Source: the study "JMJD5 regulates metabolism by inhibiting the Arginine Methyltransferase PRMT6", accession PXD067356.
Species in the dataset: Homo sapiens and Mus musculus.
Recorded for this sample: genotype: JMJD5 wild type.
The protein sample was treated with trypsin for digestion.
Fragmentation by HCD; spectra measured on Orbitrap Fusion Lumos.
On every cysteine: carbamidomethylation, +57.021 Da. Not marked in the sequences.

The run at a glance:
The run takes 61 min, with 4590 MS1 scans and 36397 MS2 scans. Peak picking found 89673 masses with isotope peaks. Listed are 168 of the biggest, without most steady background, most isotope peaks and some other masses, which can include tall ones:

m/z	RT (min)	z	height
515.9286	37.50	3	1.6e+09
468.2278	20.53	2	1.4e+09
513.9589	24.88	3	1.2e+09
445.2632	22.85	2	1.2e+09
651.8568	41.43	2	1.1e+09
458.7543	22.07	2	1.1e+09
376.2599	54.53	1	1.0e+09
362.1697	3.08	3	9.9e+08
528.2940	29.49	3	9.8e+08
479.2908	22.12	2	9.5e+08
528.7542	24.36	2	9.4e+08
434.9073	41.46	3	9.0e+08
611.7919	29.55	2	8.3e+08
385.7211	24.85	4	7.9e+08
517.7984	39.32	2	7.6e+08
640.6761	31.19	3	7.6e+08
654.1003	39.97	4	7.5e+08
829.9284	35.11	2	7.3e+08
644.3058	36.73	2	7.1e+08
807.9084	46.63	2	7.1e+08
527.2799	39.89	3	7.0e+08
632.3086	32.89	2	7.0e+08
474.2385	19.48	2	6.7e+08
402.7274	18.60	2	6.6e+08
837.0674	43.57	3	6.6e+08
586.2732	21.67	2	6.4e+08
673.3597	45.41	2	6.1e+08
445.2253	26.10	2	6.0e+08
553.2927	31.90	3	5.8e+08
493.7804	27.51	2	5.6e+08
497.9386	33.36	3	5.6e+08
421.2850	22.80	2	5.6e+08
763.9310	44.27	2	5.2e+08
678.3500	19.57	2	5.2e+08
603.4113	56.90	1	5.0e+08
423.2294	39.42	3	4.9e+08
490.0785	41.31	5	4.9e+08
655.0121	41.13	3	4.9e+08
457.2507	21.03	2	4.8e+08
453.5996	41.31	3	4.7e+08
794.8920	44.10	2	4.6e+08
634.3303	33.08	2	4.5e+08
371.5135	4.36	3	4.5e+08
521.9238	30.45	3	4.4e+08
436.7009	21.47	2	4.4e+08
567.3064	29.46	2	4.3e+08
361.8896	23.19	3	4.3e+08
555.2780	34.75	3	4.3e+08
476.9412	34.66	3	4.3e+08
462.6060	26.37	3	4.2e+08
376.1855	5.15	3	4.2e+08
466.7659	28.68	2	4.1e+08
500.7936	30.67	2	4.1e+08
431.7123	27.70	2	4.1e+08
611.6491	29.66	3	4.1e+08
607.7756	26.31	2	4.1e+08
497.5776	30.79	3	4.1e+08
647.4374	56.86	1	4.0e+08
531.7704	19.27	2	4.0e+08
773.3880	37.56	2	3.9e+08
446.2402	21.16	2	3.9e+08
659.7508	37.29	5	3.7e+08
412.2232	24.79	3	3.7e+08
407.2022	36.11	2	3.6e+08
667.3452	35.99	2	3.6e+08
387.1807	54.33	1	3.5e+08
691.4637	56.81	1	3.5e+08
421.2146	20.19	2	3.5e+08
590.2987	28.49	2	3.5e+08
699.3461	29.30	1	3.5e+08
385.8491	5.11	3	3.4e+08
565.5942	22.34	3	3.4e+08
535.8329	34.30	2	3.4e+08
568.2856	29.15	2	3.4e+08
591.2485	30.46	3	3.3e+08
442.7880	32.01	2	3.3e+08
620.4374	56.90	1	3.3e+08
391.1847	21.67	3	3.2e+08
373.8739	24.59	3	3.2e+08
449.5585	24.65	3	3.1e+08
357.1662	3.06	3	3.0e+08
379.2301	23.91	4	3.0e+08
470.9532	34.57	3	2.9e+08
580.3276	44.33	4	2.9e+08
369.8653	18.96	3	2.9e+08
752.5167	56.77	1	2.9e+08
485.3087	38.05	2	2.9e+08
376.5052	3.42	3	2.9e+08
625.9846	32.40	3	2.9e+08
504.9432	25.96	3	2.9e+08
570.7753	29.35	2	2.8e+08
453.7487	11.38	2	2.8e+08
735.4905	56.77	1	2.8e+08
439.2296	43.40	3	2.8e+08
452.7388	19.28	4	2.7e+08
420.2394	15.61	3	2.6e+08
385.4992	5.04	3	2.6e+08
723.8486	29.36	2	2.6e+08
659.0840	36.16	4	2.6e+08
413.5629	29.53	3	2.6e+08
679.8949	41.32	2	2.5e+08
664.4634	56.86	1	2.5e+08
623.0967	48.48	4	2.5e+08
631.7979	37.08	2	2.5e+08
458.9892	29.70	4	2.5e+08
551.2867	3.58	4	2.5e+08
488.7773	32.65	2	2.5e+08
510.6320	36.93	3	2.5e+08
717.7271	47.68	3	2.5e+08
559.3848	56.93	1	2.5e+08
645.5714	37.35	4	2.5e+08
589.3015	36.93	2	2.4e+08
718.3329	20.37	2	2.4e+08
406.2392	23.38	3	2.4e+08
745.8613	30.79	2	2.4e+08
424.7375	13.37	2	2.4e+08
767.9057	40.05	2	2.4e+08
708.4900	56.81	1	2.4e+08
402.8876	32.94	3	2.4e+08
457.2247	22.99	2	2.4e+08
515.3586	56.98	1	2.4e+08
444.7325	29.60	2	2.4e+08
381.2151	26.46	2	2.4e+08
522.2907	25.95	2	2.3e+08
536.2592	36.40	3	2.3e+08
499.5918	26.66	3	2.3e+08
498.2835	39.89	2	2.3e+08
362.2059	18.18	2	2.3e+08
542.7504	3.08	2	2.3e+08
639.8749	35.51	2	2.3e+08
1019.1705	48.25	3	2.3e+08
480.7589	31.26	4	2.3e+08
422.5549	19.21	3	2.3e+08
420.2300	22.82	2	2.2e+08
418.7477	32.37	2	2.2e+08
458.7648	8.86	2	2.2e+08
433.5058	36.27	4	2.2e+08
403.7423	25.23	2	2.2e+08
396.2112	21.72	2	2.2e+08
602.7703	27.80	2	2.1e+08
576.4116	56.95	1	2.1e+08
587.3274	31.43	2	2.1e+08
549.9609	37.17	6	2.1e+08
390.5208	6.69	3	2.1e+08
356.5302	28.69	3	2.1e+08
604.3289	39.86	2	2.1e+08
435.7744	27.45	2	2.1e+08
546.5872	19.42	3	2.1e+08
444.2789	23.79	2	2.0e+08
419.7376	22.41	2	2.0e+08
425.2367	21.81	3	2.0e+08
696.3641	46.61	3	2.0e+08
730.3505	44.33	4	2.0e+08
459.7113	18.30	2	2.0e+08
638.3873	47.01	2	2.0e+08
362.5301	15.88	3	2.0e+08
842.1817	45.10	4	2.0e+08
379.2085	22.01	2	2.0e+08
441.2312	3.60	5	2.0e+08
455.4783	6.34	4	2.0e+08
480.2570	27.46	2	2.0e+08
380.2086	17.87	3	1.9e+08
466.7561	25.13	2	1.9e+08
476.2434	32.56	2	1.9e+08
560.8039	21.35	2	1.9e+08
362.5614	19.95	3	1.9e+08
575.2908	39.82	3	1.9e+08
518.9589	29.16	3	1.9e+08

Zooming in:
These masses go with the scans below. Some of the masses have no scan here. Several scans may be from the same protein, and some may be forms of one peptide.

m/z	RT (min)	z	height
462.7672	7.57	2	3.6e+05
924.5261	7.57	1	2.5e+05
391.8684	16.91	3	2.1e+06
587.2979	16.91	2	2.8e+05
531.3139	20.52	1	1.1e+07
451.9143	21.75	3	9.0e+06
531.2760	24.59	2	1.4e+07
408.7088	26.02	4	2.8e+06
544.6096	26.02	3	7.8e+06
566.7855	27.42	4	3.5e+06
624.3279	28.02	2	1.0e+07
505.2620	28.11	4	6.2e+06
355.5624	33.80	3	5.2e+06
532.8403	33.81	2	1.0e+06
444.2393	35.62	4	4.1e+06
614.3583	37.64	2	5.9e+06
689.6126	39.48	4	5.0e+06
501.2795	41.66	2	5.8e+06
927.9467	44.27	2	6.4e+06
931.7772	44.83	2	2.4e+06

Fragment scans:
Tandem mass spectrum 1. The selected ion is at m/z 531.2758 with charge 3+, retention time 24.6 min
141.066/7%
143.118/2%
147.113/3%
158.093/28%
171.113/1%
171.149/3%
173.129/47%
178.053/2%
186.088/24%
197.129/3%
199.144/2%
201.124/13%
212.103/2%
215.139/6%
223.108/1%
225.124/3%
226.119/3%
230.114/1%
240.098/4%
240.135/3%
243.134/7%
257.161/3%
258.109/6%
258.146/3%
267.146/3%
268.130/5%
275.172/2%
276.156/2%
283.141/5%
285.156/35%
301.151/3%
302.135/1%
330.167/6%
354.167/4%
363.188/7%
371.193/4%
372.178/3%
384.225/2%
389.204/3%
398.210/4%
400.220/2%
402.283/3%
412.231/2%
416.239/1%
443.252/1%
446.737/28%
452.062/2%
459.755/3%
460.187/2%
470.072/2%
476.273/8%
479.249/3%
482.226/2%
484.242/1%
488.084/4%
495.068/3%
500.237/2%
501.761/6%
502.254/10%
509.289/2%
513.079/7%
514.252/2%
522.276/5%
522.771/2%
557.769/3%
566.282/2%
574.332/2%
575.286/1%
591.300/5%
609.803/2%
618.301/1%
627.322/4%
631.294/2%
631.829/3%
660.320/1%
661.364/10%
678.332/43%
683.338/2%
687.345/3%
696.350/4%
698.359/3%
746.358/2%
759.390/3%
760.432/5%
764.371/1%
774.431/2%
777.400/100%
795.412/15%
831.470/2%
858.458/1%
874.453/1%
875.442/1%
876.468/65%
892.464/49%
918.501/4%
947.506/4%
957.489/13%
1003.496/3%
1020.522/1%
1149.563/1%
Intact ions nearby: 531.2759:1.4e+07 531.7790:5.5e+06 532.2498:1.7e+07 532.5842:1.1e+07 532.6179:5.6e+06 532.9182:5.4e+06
Fragment matches: 147.11 = y1 | 173.13 = a2 | 201.12 = b2 | 215.14 = LE-CO internal | 225.12 = LE-H2O internal | 226.12 = QP internal | 230.11 = EQ-CO internal | 240.10 = EQ-H2O internal | 243.13 = LE internal | 257.16 = y2-H2O | 258.11 = EQ internal | 258.15 = y2-NH3 | 275.17 = y2 | 330.17 = b3 | 354.17 = ELE-H2O internal | 371.19 = LEQ internal | 372.18 = ELE internal | 389.20 = y7-H2O(2+) | 398.21 = y7(2+) | 412.23 = y3 | 443.25 = b4 | 446.74 = y8(2+) | 500.24 = ELEQ internal | 501.76 = y9-H2O(2+) | 502.25 = y9-NH3(2+) | 522.28 = y4-H2O | 566.28 = y10-H2O(2+) | 575.29 = y10(2+) | 618.30 = PPASQH internal | 627.32 = y5 | 631.83 = y11(2+) | 687.35 = y12-H2O(2+) | 696.35 = y12(2+) | 698.36 = y6 | 777.40 = y7-H2O | 795.41 = y7 | 874.45 = y8-H2O | 875.44 = y8-NH3 | 892.46 = y8 | 1003.50 = y9-NH3 | 1020.52 = y9 | 1149.56 = y10
Best hit: SLELEQPPASQHQK [almost certain]
Likely interfering peptide: NAVVSDLSEK [z=2] - 186.09 = b2 | 276.16 = y2 | 285.16 = b3 | 363.19 = y3 | 384.23 = b4 | 476.27 = y4 | 591.30 = y5 | 678.33 = y6 | 876.47 = y8 | 947.51 = y9

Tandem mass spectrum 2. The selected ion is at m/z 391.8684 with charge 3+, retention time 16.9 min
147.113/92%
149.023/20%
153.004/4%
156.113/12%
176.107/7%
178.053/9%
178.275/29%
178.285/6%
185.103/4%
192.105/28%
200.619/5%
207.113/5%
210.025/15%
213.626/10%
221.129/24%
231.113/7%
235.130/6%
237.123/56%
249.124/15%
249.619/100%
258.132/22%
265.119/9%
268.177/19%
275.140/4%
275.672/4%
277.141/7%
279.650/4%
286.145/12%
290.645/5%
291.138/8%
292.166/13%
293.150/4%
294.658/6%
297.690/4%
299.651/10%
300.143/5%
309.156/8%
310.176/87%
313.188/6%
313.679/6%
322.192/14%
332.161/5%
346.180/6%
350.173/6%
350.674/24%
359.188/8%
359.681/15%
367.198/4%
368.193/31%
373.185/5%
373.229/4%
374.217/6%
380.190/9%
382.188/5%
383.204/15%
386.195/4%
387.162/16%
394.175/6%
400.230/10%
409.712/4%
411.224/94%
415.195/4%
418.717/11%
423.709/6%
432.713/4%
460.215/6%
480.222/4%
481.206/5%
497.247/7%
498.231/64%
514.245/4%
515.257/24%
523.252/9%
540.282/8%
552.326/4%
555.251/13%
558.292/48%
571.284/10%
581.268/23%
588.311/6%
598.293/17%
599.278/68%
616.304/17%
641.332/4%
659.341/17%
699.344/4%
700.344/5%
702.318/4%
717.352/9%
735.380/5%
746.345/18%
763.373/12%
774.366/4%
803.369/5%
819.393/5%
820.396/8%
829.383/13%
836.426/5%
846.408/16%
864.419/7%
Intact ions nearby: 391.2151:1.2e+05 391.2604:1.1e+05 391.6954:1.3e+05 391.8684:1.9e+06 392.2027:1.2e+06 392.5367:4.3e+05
Fragment matches: 147.11 = y1 | 192.11 = b3-NH3(2+) | 200.62 = b3(2+) | 237.12 = TY-CO internal | 249.12 = b4-H2O(2+) | 249.62 = b4-NH3(2+) | 258.13 = b4(2+) | 265.12 = TY internal | 268.18 = b2-NH3 | 279.65 = y4(2+) | 292.17 = y2-H2O | 293.15 = y2-NH3 | 299.65 = b5-H2O(2+) | 300.14 = b5-NH3(2+) | 310.18 = y2 | 332.16 = TFT-H2O internal | 350.17 = TFT internal | 373.19 = b6-H2O(2+) | 382.19 = b6(2+) | 383.20 = b3-NH3 | 386.20 = parent-NH3(3+) | 387.16 = RDD internal | 400.23 = b3 | 411.22 = y3 | 423.71 = b7-H2O(2+) | 432.71 = b7(2+) | 497.25 = b4-H2O | 498.23 = b4-NH3 | 514.25 = b8(2+) | 515.26 = b4 | 523.25 = y8(2+) | 540.28 = y4-H2O | 558.29 = y4 | 588.31 = a5 | 598.29 = b5-H2O | 599.28 = b5-NH3 | 616.30 = b5 | 641.33 = y5-H2O | 659.34 = y5 | 735.38 = a6 | 746.35 = b6-NH3 | 763.37 = b6 | 774.37 = y6 | 836.43 = a7 | 846.41 = b7-H2O | 864.42 = b7
Best hit: KRDDTFTYK [almost certain]

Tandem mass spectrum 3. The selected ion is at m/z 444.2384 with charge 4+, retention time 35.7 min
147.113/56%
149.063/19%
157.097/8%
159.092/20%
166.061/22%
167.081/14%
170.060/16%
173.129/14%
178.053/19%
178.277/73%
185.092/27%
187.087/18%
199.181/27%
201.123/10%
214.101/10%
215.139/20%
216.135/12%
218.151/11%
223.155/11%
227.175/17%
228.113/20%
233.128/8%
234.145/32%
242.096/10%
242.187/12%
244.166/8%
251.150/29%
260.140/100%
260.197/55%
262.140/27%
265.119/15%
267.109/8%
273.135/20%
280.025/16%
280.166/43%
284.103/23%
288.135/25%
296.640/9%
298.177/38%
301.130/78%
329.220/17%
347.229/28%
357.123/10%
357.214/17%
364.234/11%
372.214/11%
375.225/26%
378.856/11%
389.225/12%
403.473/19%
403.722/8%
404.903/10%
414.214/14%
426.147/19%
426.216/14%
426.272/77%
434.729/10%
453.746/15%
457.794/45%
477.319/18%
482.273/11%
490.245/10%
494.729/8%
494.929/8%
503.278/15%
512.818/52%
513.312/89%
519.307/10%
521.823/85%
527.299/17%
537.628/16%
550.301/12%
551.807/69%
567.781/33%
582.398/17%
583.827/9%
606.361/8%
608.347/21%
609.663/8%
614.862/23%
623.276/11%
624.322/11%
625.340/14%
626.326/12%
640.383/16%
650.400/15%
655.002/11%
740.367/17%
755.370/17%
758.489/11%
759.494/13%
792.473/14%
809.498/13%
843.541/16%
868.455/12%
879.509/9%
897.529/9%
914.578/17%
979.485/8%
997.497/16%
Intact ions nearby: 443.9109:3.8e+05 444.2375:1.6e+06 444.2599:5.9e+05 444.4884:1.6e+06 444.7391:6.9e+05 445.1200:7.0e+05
Fragment matches: 147.11 = y1 | 262.14 = y2 | 273.14 = a2 | 301.13 = b2 | 357.21 = y3-H2O | 364.23 = HLL internal | 375.23 = y3 | 378.86 = y9(3+) | 389.23 = b6(2+) | 403.47 = y13(4+) | 403.72 = y13(4+) 13C | 414.21 = b3 | 426.22 = y7-NH3(2+) | 434.73 = y7(2+) | 453.75 = b7(2+) | 477.32 = HLLL internal | 490.25 = y8-H2O(2+) | 527.30 = b4 | 537.63 = y13(3+) | 567.78 = y9(2+) | 624.32 = y10(2+) | 626.33 = y5 | 640.38 = b5 | 755.37 = y6 | 868.46 = y7 | 979.49 = y8-H2O | 997.50 = y8
Best hit: YHLLLHEIENHLDK [almost certain]

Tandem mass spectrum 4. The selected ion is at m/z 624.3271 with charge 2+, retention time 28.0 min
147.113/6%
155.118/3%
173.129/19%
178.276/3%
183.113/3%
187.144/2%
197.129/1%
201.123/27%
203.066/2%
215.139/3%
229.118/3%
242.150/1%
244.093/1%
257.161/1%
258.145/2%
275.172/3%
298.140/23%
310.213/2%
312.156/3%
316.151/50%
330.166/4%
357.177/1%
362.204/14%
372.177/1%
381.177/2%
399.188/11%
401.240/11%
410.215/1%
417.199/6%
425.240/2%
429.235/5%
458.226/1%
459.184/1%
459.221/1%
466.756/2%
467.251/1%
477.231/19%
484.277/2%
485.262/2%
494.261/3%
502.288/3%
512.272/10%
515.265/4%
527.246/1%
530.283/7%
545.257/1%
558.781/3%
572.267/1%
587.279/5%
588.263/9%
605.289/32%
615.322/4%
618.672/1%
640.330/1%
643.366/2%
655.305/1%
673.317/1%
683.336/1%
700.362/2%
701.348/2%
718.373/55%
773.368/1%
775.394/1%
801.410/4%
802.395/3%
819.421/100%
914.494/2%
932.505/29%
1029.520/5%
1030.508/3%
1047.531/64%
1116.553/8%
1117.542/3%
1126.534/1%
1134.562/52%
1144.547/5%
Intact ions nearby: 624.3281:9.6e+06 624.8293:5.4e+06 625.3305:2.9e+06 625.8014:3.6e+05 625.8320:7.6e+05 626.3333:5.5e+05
Fragment matches: 147.11 = y1 | 173.13 = a2 | 183.11 = b2-H2O | 187.14 = LT-CO internal | 197.13 = LT-H2O internal | 201.12 = b2 | 203.07 = SD internal | 215.14 = LT internal | 229.12 = DL internal | 242.15 = LQ internal | 244.09 = QD internal | 257.16 = y2-H2O | 258.15 = y2-NH3 | 275.17 = y2 | 298.14 = b3-H2O | 312.16 = DLT-H2O internal | 316.15 = b3 | 330.17 = DLT internal | 357.18 = LQD internal | 362.20 = y3 | 401.24 = a4 | 410.22 = y7(2+) | 417.20 = SDLT internal | 429.24 = b4 | 458.23 = TLQD internal | 459.18 = QDSQ internal | 459.22 = y4-H2O | 466.76 = y8(2+) | 477.23 = y4 | 502.29 = a5 | 512.27 = b5-H2O | 515.27 = y9-H2O(2+) | 530.28 = b5 | 558.78 = y10-H2O(2+) | 587.28 = y5-H2O | 588.26 = y5-NH3 | 605.29 = y5 | 615.32 = parent-H2O(2+) | 643.37 = b6 | 700.36 = y6-H2O | 701.35 = y6-NH3 | 718.37 = y6 | 801.41 = y7-H2O | 802.40 = y7-NH3 | 819.42 = y7 | 914.49 = y8-H2O | 932.51 = y8 | 1029.52 = y9-H2O | 1030.51 = y9-NH3 | 1047.53 = y9 | 1116.55 = y10-H2O | 1117.54 = y10-NH3 | 1134.56 = y10
Best hit: LSDLTLQDSQK [almost certain]

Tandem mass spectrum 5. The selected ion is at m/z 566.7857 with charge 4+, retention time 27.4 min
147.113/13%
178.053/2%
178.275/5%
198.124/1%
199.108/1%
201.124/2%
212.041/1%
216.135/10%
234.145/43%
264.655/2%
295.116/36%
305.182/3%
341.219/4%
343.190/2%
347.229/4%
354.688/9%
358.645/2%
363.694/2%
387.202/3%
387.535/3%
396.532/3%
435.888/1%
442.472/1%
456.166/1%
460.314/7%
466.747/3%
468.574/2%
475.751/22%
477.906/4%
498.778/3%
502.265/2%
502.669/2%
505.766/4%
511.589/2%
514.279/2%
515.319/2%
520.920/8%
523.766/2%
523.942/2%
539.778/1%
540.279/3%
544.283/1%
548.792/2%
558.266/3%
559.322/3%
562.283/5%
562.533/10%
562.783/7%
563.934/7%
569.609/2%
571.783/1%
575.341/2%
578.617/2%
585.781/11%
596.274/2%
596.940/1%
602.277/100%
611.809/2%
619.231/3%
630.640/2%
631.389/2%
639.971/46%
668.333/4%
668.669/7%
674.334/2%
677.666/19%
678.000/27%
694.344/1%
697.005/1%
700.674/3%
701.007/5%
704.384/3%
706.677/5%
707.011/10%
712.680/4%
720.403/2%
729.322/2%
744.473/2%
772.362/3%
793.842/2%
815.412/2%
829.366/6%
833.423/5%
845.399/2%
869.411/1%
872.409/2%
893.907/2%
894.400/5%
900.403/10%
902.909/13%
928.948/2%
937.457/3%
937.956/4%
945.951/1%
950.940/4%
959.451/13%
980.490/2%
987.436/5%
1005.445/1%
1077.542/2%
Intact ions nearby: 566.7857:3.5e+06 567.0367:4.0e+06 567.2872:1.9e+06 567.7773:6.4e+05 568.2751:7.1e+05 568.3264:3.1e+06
Fragment matches: 147.11 = y1 | 201.12 = IS internal | 216.14 = y2-H2O | 234.15 = y2 | 264.66 = b5(2+) | 343.19 = b10(3+) | 347.23 = y3 | 396.53 = b11(3+) | 460.31 = y4 | 477.91 = b13(3+) | 505.77 = b10-NH3(2+) | 514.28 = b10(2+) | 520.92 = b14(3+) | 562.28 = parent-H2O(4+) | 562.53 = parent-NH3(4+) | 562.78 = parent-NH3(4+) 13C | 563.93 = b15(3+) | 575.34 = y5 | 585.78 = b11-NH3(2+) | 602.28 = b16(3+) | 639.97 = b17(3+) | 674.33 = y18(3+) | 677.67 = b18(3+) | 678.00 = b18(3+) 13C | 704.38 = y6 | 706.68 = b19(3+) | 707.01 = b19(3+) 13C | 772.36 = b14-NH3(2+) | 815.41 = y7-H2O | 833.42 = y7 | 845.40 = b15(2+) | 893.91 = b16-H2O(2+) | 894.40 = b16-NH3(2+) | 902.91 = b16(2+) | 937.96 = y16-H2O(2+) | 950.94 = b17-NH3(2+) | 959.45 = b17(2+) | 980.49 = y8 | 1077.54 = y9
Best hit: SRAGRASRANCPFEEDLISK [almost certain]

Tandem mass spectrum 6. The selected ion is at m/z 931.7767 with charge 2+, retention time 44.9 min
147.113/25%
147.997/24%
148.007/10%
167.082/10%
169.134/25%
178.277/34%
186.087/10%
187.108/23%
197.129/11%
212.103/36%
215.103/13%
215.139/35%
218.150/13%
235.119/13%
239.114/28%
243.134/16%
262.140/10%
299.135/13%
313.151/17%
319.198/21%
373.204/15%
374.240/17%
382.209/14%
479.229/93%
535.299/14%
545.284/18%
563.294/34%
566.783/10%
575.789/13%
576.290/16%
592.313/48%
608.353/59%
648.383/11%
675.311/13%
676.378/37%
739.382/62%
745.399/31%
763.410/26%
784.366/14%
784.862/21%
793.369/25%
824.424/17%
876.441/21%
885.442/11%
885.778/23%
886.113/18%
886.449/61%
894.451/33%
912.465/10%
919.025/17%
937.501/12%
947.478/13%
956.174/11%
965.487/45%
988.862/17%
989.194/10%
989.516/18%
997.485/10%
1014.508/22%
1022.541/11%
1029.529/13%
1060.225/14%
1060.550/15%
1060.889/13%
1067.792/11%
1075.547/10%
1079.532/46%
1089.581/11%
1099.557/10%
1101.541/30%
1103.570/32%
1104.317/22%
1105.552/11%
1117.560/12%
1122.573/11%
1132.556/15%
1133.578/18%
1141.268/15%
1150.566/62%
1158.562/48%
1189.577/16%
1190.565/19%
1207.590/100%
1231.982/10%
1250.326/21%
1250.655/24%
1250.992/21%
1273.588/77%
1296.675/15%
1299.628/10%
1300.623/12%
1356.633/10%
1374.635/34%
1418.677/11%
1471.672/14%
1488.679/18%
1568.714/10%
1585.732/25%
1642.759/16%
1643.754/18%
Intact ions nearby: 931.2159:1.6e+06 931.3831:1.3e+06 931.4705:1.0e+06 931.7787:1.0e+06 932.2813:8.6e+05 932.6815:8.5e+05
Fragment matches: no ion series assigned
Best hit: no peptide assigned

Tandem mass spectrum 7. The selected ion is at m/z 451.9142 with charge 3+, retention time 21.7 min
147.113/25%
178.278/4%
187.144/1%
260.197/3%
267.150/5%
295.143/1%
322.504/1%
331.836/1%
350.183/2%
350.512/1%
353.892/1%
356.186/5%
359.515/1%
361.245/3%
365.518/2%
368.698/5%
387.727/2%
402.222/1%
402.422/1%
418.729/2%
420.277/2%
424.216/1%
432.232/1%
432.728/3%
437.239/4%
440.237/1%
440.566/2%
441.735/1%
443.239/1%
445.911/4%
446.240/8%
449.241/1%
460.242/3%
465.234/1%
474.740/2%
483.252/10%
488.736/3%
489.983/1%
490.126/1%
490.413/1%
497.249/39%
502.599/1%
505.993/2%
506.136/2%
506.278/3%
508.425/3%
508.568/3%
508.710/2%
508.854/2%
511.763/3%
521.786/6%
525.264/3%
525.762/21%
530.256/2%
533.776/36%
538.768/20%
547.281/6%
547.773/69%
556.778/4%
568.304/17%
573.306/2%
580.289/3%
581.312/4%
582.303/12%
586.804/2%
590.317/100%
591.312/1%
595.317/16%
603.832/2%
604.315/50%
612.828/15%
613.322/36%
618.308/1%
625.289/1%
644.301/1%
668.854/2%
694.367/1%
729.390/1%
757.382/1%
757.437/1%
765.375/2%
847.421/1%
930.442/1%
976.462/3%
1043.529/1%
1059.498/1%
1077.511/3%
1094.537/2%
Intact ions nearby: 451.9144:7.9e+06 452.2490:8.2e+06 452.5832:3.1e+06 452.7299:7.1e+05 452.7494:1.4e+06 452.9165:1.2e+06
Fragment matches: 147.11 = y1 | 260.20 = y2 | 267.15 = a2 | 295.14 = b2 | 361.25 = y3 | 368.70 = b5(2+) | 387.73 = y6(2+) | 424.22 = b6-NH3(2+) | 432.73 = b6(2+) | 443.24 = y7-H2O(2+) | 445.91 = parent-H2O(3+) | 446.24 = parent-NH3(3+) | 488.74 = b7-NH3(2+) | 497.25 = b7(2+) | 521.79 = y8-NH3(2+) | 538.77 = b8-H2O(2+) | 547.77 = b8(2+) | 580.29 = b4 | 603.83 = y9(2+) | 604.32 = b9(2+) | 847.42 = b6-NH3 | 976.46 = b7-NH3 | 1077.51 = b8-NH3 | 1094.54 = b8
Best hit: FFRERQETLK [almost certain]

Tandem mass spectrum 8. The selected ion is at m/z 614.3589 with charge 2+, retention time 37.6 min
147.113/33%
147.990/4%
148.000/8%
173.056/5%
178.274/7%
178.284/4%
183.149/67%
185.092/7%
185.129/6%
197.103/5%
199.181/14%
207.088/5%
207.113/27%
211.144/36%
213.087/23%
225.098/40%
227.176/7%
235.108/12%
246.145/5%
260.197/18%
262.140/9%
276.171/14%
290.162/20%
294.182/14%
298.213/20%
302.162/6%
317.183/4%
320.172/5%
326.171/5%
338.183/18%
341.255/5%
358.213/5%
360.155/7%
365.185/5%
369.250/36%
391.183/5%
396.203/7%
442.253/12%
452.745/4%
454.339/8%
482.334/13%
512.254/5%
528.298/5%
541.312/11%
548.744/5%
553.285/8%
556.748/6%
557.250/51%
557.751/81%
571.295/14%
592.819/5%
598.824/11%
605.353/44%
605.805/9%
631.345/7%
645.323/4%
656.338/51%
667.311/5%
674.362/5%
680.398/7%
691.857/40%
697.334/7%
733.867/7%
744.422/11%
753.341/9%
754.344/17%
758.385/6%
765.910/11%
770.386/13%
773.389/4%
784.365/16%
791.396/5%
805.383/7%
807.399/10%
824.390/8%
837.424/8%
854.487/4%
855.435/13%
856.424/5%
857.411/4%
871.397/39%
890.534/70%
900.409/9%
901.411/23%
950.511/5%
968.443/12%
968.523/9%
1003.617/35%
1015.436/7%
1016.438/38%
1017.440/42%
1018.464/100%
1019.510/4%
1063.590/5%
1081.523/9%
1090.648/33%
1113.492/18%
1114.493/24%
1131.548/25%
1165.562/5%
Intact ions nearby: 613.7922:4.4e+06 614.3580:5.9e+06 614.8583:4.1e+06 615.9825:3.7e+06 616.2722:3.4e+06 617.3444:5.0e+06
Fragment matches: 147.11 = y1 | 197.10 = a2 | 207.09 = b2-H2O | 225.10 = b2 | 260.20 = y2 | 320.17 = b3-H2O | 338.18 = b3 | 541.31 = b10(2+) | 605.35 = parent-H2O(2+) | 631.35 = PLGSYL internal | 674.36 = b7-H2O | 680.40 = y6 | 837.42 = b8-H2O | 855.44 = b8 | 890.53 = y8 | 950.51 = b9-H2O | 968.52 = b9 | 1003.62 = y9 | 1063.59 = b10-H2O | 1090.65 = y10
Best hit: HSLPLGSYLLK [almost certain]

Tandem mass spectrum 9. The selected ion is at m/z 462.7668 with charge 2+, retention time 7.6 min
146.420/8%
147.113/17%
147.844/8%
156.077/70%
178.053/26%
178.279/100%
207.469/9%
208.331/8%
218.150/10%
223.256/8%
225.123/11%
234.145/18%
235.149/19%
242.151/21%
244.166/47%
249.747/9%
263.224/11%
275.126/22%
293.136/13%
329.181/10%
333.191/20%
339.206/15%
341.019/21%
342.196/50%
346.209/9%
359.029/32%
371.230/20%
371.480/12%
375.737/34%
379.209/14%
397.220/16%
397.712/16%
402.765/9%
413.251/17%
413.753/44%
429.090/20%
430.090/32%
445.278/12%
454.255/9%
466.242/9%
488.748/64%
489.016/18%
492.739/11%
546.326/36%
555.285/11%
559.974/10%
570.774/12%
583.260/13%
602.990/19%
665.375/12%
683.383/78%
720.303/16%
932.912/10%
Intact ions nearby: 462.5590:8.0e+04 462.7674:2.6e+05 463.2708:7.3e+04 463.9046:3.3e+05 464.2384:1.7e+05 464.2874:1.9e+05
Fragment matches: 147.11 = y1 | 218.15 = y2 | 225.12 = b2-NH3 | 242.15 = b2 | 329.18 = y3-NH3 | 333.19 = y6-H2O(2+) | 342.20 = y6(2+) | 346.21 = y3 | 379.21 = b3 | 397.22 = y7-H2O(2+) | 397.71 = y7-NH3(2+) | 445.28 = y4 | 454.26 = parent-NH3(2+) | 466.24 = QHTV internal | 546.33 = y5 | 665.38 = y6-H2O | 683.38 = y6
Best hit: LQHTVQAK [almost certain]

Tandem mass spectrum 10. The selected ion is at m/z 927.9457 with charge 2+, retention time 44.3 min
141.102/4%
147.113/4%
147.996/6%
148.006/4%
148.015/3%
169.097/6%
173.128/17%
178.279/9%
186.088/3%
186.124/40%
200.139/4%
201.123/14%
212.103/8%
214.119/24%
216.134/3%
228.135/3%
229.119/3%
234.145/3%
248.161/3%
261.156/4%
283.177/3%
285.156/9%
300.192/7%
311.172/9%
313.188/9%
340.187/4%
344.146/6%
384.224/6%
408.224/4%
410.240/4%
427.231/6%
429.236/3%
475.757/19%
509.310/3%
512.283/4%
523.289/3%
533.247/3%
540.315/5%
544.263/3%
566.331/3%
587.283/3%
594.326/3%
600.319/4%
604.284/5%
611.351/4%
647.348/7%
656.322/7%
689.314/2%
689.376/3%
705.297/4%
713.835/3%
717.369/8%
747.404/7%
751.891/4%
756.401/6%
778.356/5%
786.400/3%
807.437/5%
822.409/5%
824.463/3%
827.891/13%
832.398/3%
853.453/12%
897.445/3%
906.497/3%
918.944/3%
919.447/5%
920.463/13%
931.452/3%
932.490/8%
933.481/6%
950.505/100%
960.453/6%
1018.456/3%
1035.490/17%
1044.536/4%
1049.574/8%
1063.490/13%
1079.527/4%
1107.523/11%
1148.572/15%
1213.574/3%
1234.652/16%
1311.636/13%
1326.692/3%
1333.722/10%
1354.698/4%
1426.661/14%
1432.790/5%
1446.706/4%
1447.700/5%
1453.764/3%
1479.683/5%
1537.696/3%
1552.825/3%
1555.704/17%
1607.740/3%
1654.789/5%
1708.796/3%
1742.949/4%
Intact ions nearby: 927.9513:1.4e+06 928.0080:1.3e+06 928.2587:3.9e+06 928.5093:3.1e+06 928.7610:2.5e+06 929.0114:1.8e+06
Fragment matches: 147.11 = y1 | 173.13 = a2 | 201.12 = b2 | 248.16 = y2 | 300.19 = b3 | 344.15 = VED internal | 429.24 = b4 | 544.26 = b5 | 647.35 = y5 | 656.32 = y10(2+) | 689.31 = b6-H2O | 713.84 = y11(2+) | 778.36 = y12(2+) | 827.89 = y13(2+) | 918.94 = parent-H2O(2+) | 919.45 = parent-H2O(2+) 13C | 920.46 = y7 | 1018.46 = y8-NH3 | 1035.49 = y8 | 1148.57 = y9 | 1311.64 = y10 | 1426.66 = y11 | 1479.68 = b12 | 1537.70 = y12-H2O | 1555.70 = y12 | 1607.74 = b13 | 1654.79 = y13 | 1708.80 = b14
Best hit: SIVEDYLDCIRDQTK [almost certain]
Likely interfering peptide: NVVNLGNLVIESKPAPGYTPNVVVGQVPPGTNHISK [z=4] - 214.12 = b2 | 234.15 = y2 | 313.19 = b3 | 427.23 = b4 | 540.32 = b5 | 756.40 = y7 | 824.46 = b8 | 853.45 = y8 | 950.51 = y9 | 1049.57 = y10 | 1234.65 = y12 | 1333.72 = y13 | 1432.79 = y14 | 1742.95 = y17

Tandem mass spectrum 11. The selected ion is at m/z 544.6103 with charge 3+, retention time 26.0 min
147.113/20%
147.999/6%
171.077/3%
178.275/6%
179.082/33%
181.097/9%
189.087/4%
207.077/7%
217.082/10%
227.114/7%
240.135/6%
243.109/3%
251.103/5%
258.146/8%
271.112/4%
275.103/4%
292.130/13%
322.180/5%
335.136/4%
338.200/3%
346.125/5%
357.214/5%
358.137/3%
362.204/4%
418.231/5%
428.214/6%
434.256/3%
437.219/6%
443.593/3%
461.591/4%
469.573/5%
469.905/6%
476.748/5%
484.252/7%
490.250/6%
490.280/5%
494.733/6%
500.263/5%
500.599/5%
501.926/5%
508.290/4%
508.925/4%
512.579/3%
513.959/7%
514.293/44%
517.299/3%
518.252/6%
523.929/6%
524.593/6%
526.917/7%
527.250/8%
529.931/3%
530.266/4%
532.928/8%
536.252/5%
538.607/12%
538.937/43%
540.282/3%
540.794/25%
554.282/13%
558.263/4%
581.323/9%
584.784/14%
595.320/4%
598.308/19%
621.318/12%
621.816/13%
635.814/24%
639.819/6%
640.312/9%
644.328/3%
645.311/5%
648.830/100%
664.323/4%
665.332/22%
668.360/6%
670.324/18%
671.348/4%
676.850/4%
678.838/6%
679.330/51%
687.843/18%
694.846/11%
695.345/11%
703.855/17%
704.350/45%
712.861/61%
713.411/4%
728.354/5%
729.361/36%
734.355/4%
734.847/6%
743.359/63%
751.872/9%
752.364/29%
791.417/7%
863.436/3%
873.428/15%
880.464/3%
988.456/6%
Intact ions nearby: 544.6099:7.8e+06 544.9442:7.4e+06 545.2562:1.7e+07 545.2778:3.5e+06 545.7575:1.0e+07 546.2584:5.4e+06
Fragment matches: 147.11 = y1 | 227.11 = b2-NH3 | 258.15 = y2-NH3 | 362.20 = y3 | 490.25 = b8(2+) | 490.28 = b4 | 538.61 = parent-H2O(3+) | 538.94 = parent-NH3(3+) | 554.28 = b9(2+) | 621.32 = b5 | 635.81 = b10(2+) | 645.31 = y10(2+) | 670.32 = b11-H2O(2+) | 679.33 = b11(2+) | 694.85 = y11(2+) | 695.35 = y11(2+) 13C | 734.36 = b6-H2O | 734.85 = b12-NH3(2+) | 743.36 = b12(2+) | 752.36 = b6 | 791.42 = y6-H2O | 863.44 = y7-NH3 | 880.46 = y7
Best hit: SRVFMMARQYSQK [almost certain]

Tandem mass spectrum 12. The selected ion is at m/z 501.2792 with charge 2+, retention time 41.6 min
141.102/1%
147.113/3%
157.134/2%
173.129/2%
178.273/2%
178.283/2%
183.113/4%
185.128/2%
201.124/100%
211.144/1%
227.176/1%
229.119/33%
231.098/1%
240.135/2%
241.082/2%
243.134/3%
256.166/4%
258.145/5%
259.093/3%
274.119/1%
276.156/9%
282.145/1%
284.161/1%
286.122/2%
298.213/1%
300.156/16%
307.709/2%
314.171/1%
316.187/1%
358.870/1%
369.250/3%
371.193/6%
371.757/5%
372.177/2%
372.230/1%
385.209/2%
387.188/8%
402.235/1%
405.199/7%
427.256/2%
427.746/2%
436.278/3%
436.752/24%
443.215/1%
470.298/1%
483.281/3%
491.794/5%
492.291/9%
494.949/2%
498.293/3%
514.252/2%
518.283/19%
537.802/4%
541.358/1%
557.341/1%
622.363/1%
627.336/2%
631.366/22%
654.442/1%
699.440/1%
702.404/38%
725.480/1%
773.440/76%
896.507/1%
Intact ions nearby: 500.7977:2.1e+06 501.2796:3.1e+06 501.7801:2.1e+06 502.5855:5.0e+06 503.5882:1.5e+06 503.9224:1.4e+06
Fragment matches: 147.11 = y1 | 157.13 = LA-CO internal | 185.13 = LA internal | 201.12 = a2 | 227.18 = IL internal | 229.12 = b2 | 231.10 = EE-CO internal | 241.08 = EE-H2O internal | 243.13 = LE internal | 256.17 = LAA internal | 258.15 = y2-H2O | 259.09 = EE internal | 276.16 = y2 | 282.15 = b3-H2O | 298.21 = AIL internal | 300.16 = b3 | 316.19 = y5(2+) | 369.25 = LAAI internal | 371.19 = b4 | 372.18 = LEE internal | 387.19 = y3-H2O | 405.20 = y3 | 427.26 = AILE internal | 518.28 = y4 | 631.37 = y5 | 702.40 = y6 | 773.44 = y7
Best hit: DLAAILEEK [almost certain]

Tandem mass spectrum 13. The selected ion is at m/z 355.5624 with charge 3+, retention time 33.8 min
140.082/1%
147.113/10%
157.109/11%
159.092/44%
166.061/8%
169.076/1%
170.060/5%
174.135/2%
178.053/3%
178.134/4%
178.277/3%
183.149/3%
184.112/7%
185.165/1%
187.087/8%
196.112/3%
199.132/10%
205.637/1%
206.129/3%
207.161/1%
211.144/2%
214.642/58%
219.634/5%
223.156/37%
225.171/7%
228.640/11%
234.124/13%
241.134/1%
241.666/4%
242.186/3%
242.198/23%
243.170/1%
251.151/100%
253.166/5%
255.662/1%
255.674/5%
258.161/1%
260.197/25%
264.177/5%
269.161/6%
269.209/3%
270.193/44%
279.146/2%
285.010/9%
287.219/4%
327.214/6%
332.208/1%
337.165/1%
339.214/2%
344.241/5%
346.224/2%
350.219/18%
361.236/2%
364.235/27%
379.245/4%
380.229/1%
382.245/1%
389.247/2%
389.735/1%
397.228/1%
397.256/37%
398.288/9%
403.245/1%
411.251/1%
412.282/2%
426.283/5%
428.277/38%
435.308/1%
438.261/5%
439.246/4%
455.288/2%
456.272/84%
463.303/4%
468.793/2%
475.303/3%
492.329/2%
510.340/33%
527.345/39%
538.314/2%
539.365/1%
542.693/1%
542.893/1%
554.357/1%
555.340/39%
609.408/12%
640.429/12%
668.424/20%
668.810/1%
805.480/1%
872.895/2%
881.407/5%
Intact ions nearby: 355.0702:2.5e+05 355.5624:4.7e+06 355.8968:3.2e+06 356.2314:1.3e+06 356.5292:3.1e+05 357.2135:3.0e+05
Fragment matches: 147.11 = y1 | 159.09 = imm. W | 199.13 = y3(2+) | 219.63 = b3-H2O(2+) | 223.16 = LH-CO internal | 228.64 = b3(2+) | 242.19 = y2-H2O | 242.20 = a2 | 243.17 = y2-NH3 | 251.15 = LH internal | 253.17 = b2-NH3 | 255.67 = y4(2+) | 260.20 = y2 | 270.19 = b2 | 350.22 = VLH internal | 364.24 = LHL internal | 379.25 = y3-H2O | 380.23 = y3-NH3 | 389.74 = y6-NH3(2+) | 397.26 = y3 | 403.25 = b6(2+) | 428.28 = a3 | 438.26 = b3-H2O | 439.25 = b3-NH3 | 456.27 = b3 | 463.30 = VLHL internal | 492.33 = y4-H2O | 510.34 = y4 | 527.35 = a4 | 538.31 = b4-NH3 | 555.34 = b4 | 609.41 = y5 | 640.43 = a5 | 668.42 = b5 | 805.48 = b6
Best hit: RLWVLHLK [almost certain]

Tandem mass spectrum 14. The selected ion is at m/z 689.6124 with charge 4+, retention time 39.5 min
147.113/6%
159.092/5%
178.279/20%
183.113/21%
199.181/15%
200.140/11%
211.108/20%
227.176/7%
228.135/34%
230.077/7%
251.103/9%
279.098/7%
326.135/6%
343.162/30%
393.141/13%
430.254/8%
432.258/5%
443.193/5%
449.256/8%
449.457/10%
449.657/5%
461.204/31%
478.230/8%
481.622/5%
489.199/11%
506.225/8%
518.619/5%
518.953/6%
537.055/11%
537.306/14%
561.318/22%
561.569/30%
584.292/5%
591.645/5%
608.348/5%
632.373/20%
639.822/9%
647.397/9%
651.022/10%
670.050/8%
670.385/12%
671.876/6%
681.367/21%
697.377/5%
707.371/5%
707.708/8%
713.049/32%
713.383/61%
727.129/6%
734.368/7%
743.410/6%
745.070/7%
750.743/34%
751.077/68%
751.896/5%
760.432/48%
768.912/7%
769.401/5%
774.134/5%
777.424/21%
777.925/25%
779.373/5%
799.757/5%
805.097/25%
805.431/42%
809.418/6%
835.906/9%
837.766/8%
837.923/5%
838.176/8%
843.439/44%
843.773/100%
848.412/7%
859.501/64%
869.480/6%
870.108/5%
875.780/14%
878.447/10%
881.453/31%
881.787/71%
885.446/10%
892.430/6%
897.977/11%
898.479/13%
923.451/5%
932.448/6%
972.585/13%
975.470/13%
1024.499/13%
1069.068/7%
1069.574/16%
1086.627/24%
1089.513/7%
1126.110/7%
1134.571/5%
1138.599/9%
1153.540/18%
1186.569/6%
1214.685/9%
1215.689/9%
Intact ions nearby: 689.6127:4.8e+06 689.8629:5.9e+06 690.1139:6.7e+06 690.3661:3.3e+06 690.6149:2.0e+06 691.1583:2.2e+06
Fragment matches: 147.11 = y1 | 159.09 = imm. W | 200.14 = a2 | 211.11 = b2-NH3 | 228.14 = b2 | 326.14 = b3-NH3 | 343.16 = b3 | 393.14 = NDY internal | 430.25 = y7(2+) | 432.26 = y3 | 478.23 = a4 | 489.20 = b4-NH3 | 506.23 = b4 | 518.62 = y13(3+) | 518.95 = y13(3+) 13C | 632.37 = y5 | 651.02 = y17(3+) | 671.88 = y11(2+) | 713.05 = y18(3+) | 713.38 = y18(3+) 13C | 743.41 = y6-NH3 | 750.74 = y19(3+) | 751.08 = y19(3+) 13C | 760.43 = y6 | 768.91 = y13-NH3(2+) | 777.42 = y13(2+) | 777.93 = y13(2+) 13C | 805.10 = y20(3+) | 805.43 = y20(3+) 13C | 843.44 = y21(3+) | 843.77 = y21(3+) 13C | 859.50 = y7 | 881.45 = y22(3+) | 881.79 = y22(3+) 13C | 892.43 = b15(2+) | 897.98 = y16(2+) | 898.48 = y16(2+) 13C | 972.59 = y8 | 1069.07 = y18(2+) | 1069.57 = y18(2+) 13C | 1086.63 = y9 | 1214.69 = y10 | 1215.69 = y10 13C
Best hit: LNDYLWRGPSPNQQNIVQSLREK [almost certain]

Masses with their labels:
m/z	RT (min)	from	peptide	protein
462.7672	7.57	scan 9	LQHTVQAK	PLEKHG1
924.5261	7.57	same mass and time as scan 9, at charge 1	LQHTVQAK	PLEKHG1
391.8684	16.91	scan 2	KRDDTFTYK	PLEKHG1
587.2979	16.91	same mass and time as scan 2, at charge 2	KRDDTFTYK	PLEKHG1
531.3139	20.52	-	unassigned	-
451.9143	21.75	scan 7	FFRERQETLK	PLEKHG1
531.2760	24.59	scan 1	SLELEQPPASQHQK	PLEKHG1
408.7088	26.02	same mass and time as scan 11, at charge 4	SRVFMMARQYSQK	PLEKHG1
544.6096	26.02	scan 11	SRVFMMARQYSQK	PLEKHG1
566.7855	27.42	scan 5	SRAGRASRANCPFEEDLISK	PLEKHG1
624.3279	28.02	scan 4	LSDLTLQDSQK	PLEKHG1
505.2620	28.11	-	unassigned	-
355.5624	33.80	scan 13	RLWVLHLK	PLEKHG1
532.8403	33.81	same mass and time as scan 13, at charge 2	RLWVLHLK	PLEKHG1
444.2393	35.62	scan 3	YHLLLHEIENHLDK	PLEKHG1
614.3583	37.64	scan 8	HSLPLGSYLLK	PLEKHG1 (or a close relative)
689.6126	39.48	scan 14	LNDYLWRGPSPNQQNIVQSLREK	PLEKHG1
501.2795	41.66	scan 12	DLAAILEEK	PLEKHG1
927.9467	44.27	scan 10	SIVEDYLDCIRDQTK	PLEKHG1
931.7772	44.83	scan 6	unassigned	-

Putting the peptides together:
- Scans 1, 2, 3, 4, 5, 7, 8, 9, 10, 11, 12, 13 and 14: 13 peptides of Pleckstrin homology domain-containing family G member 1 (PLEKHG1, Q9ULL1). These scans cover residues 134-148, 227-247, 255-268, 353-361, 392-399, 405-412, 905-924, 974-986, 998-1011, 1016-1024, 1237-1247 and 1353-1375 of its 1385 residues. 1 of the peptides could also come from a close relative.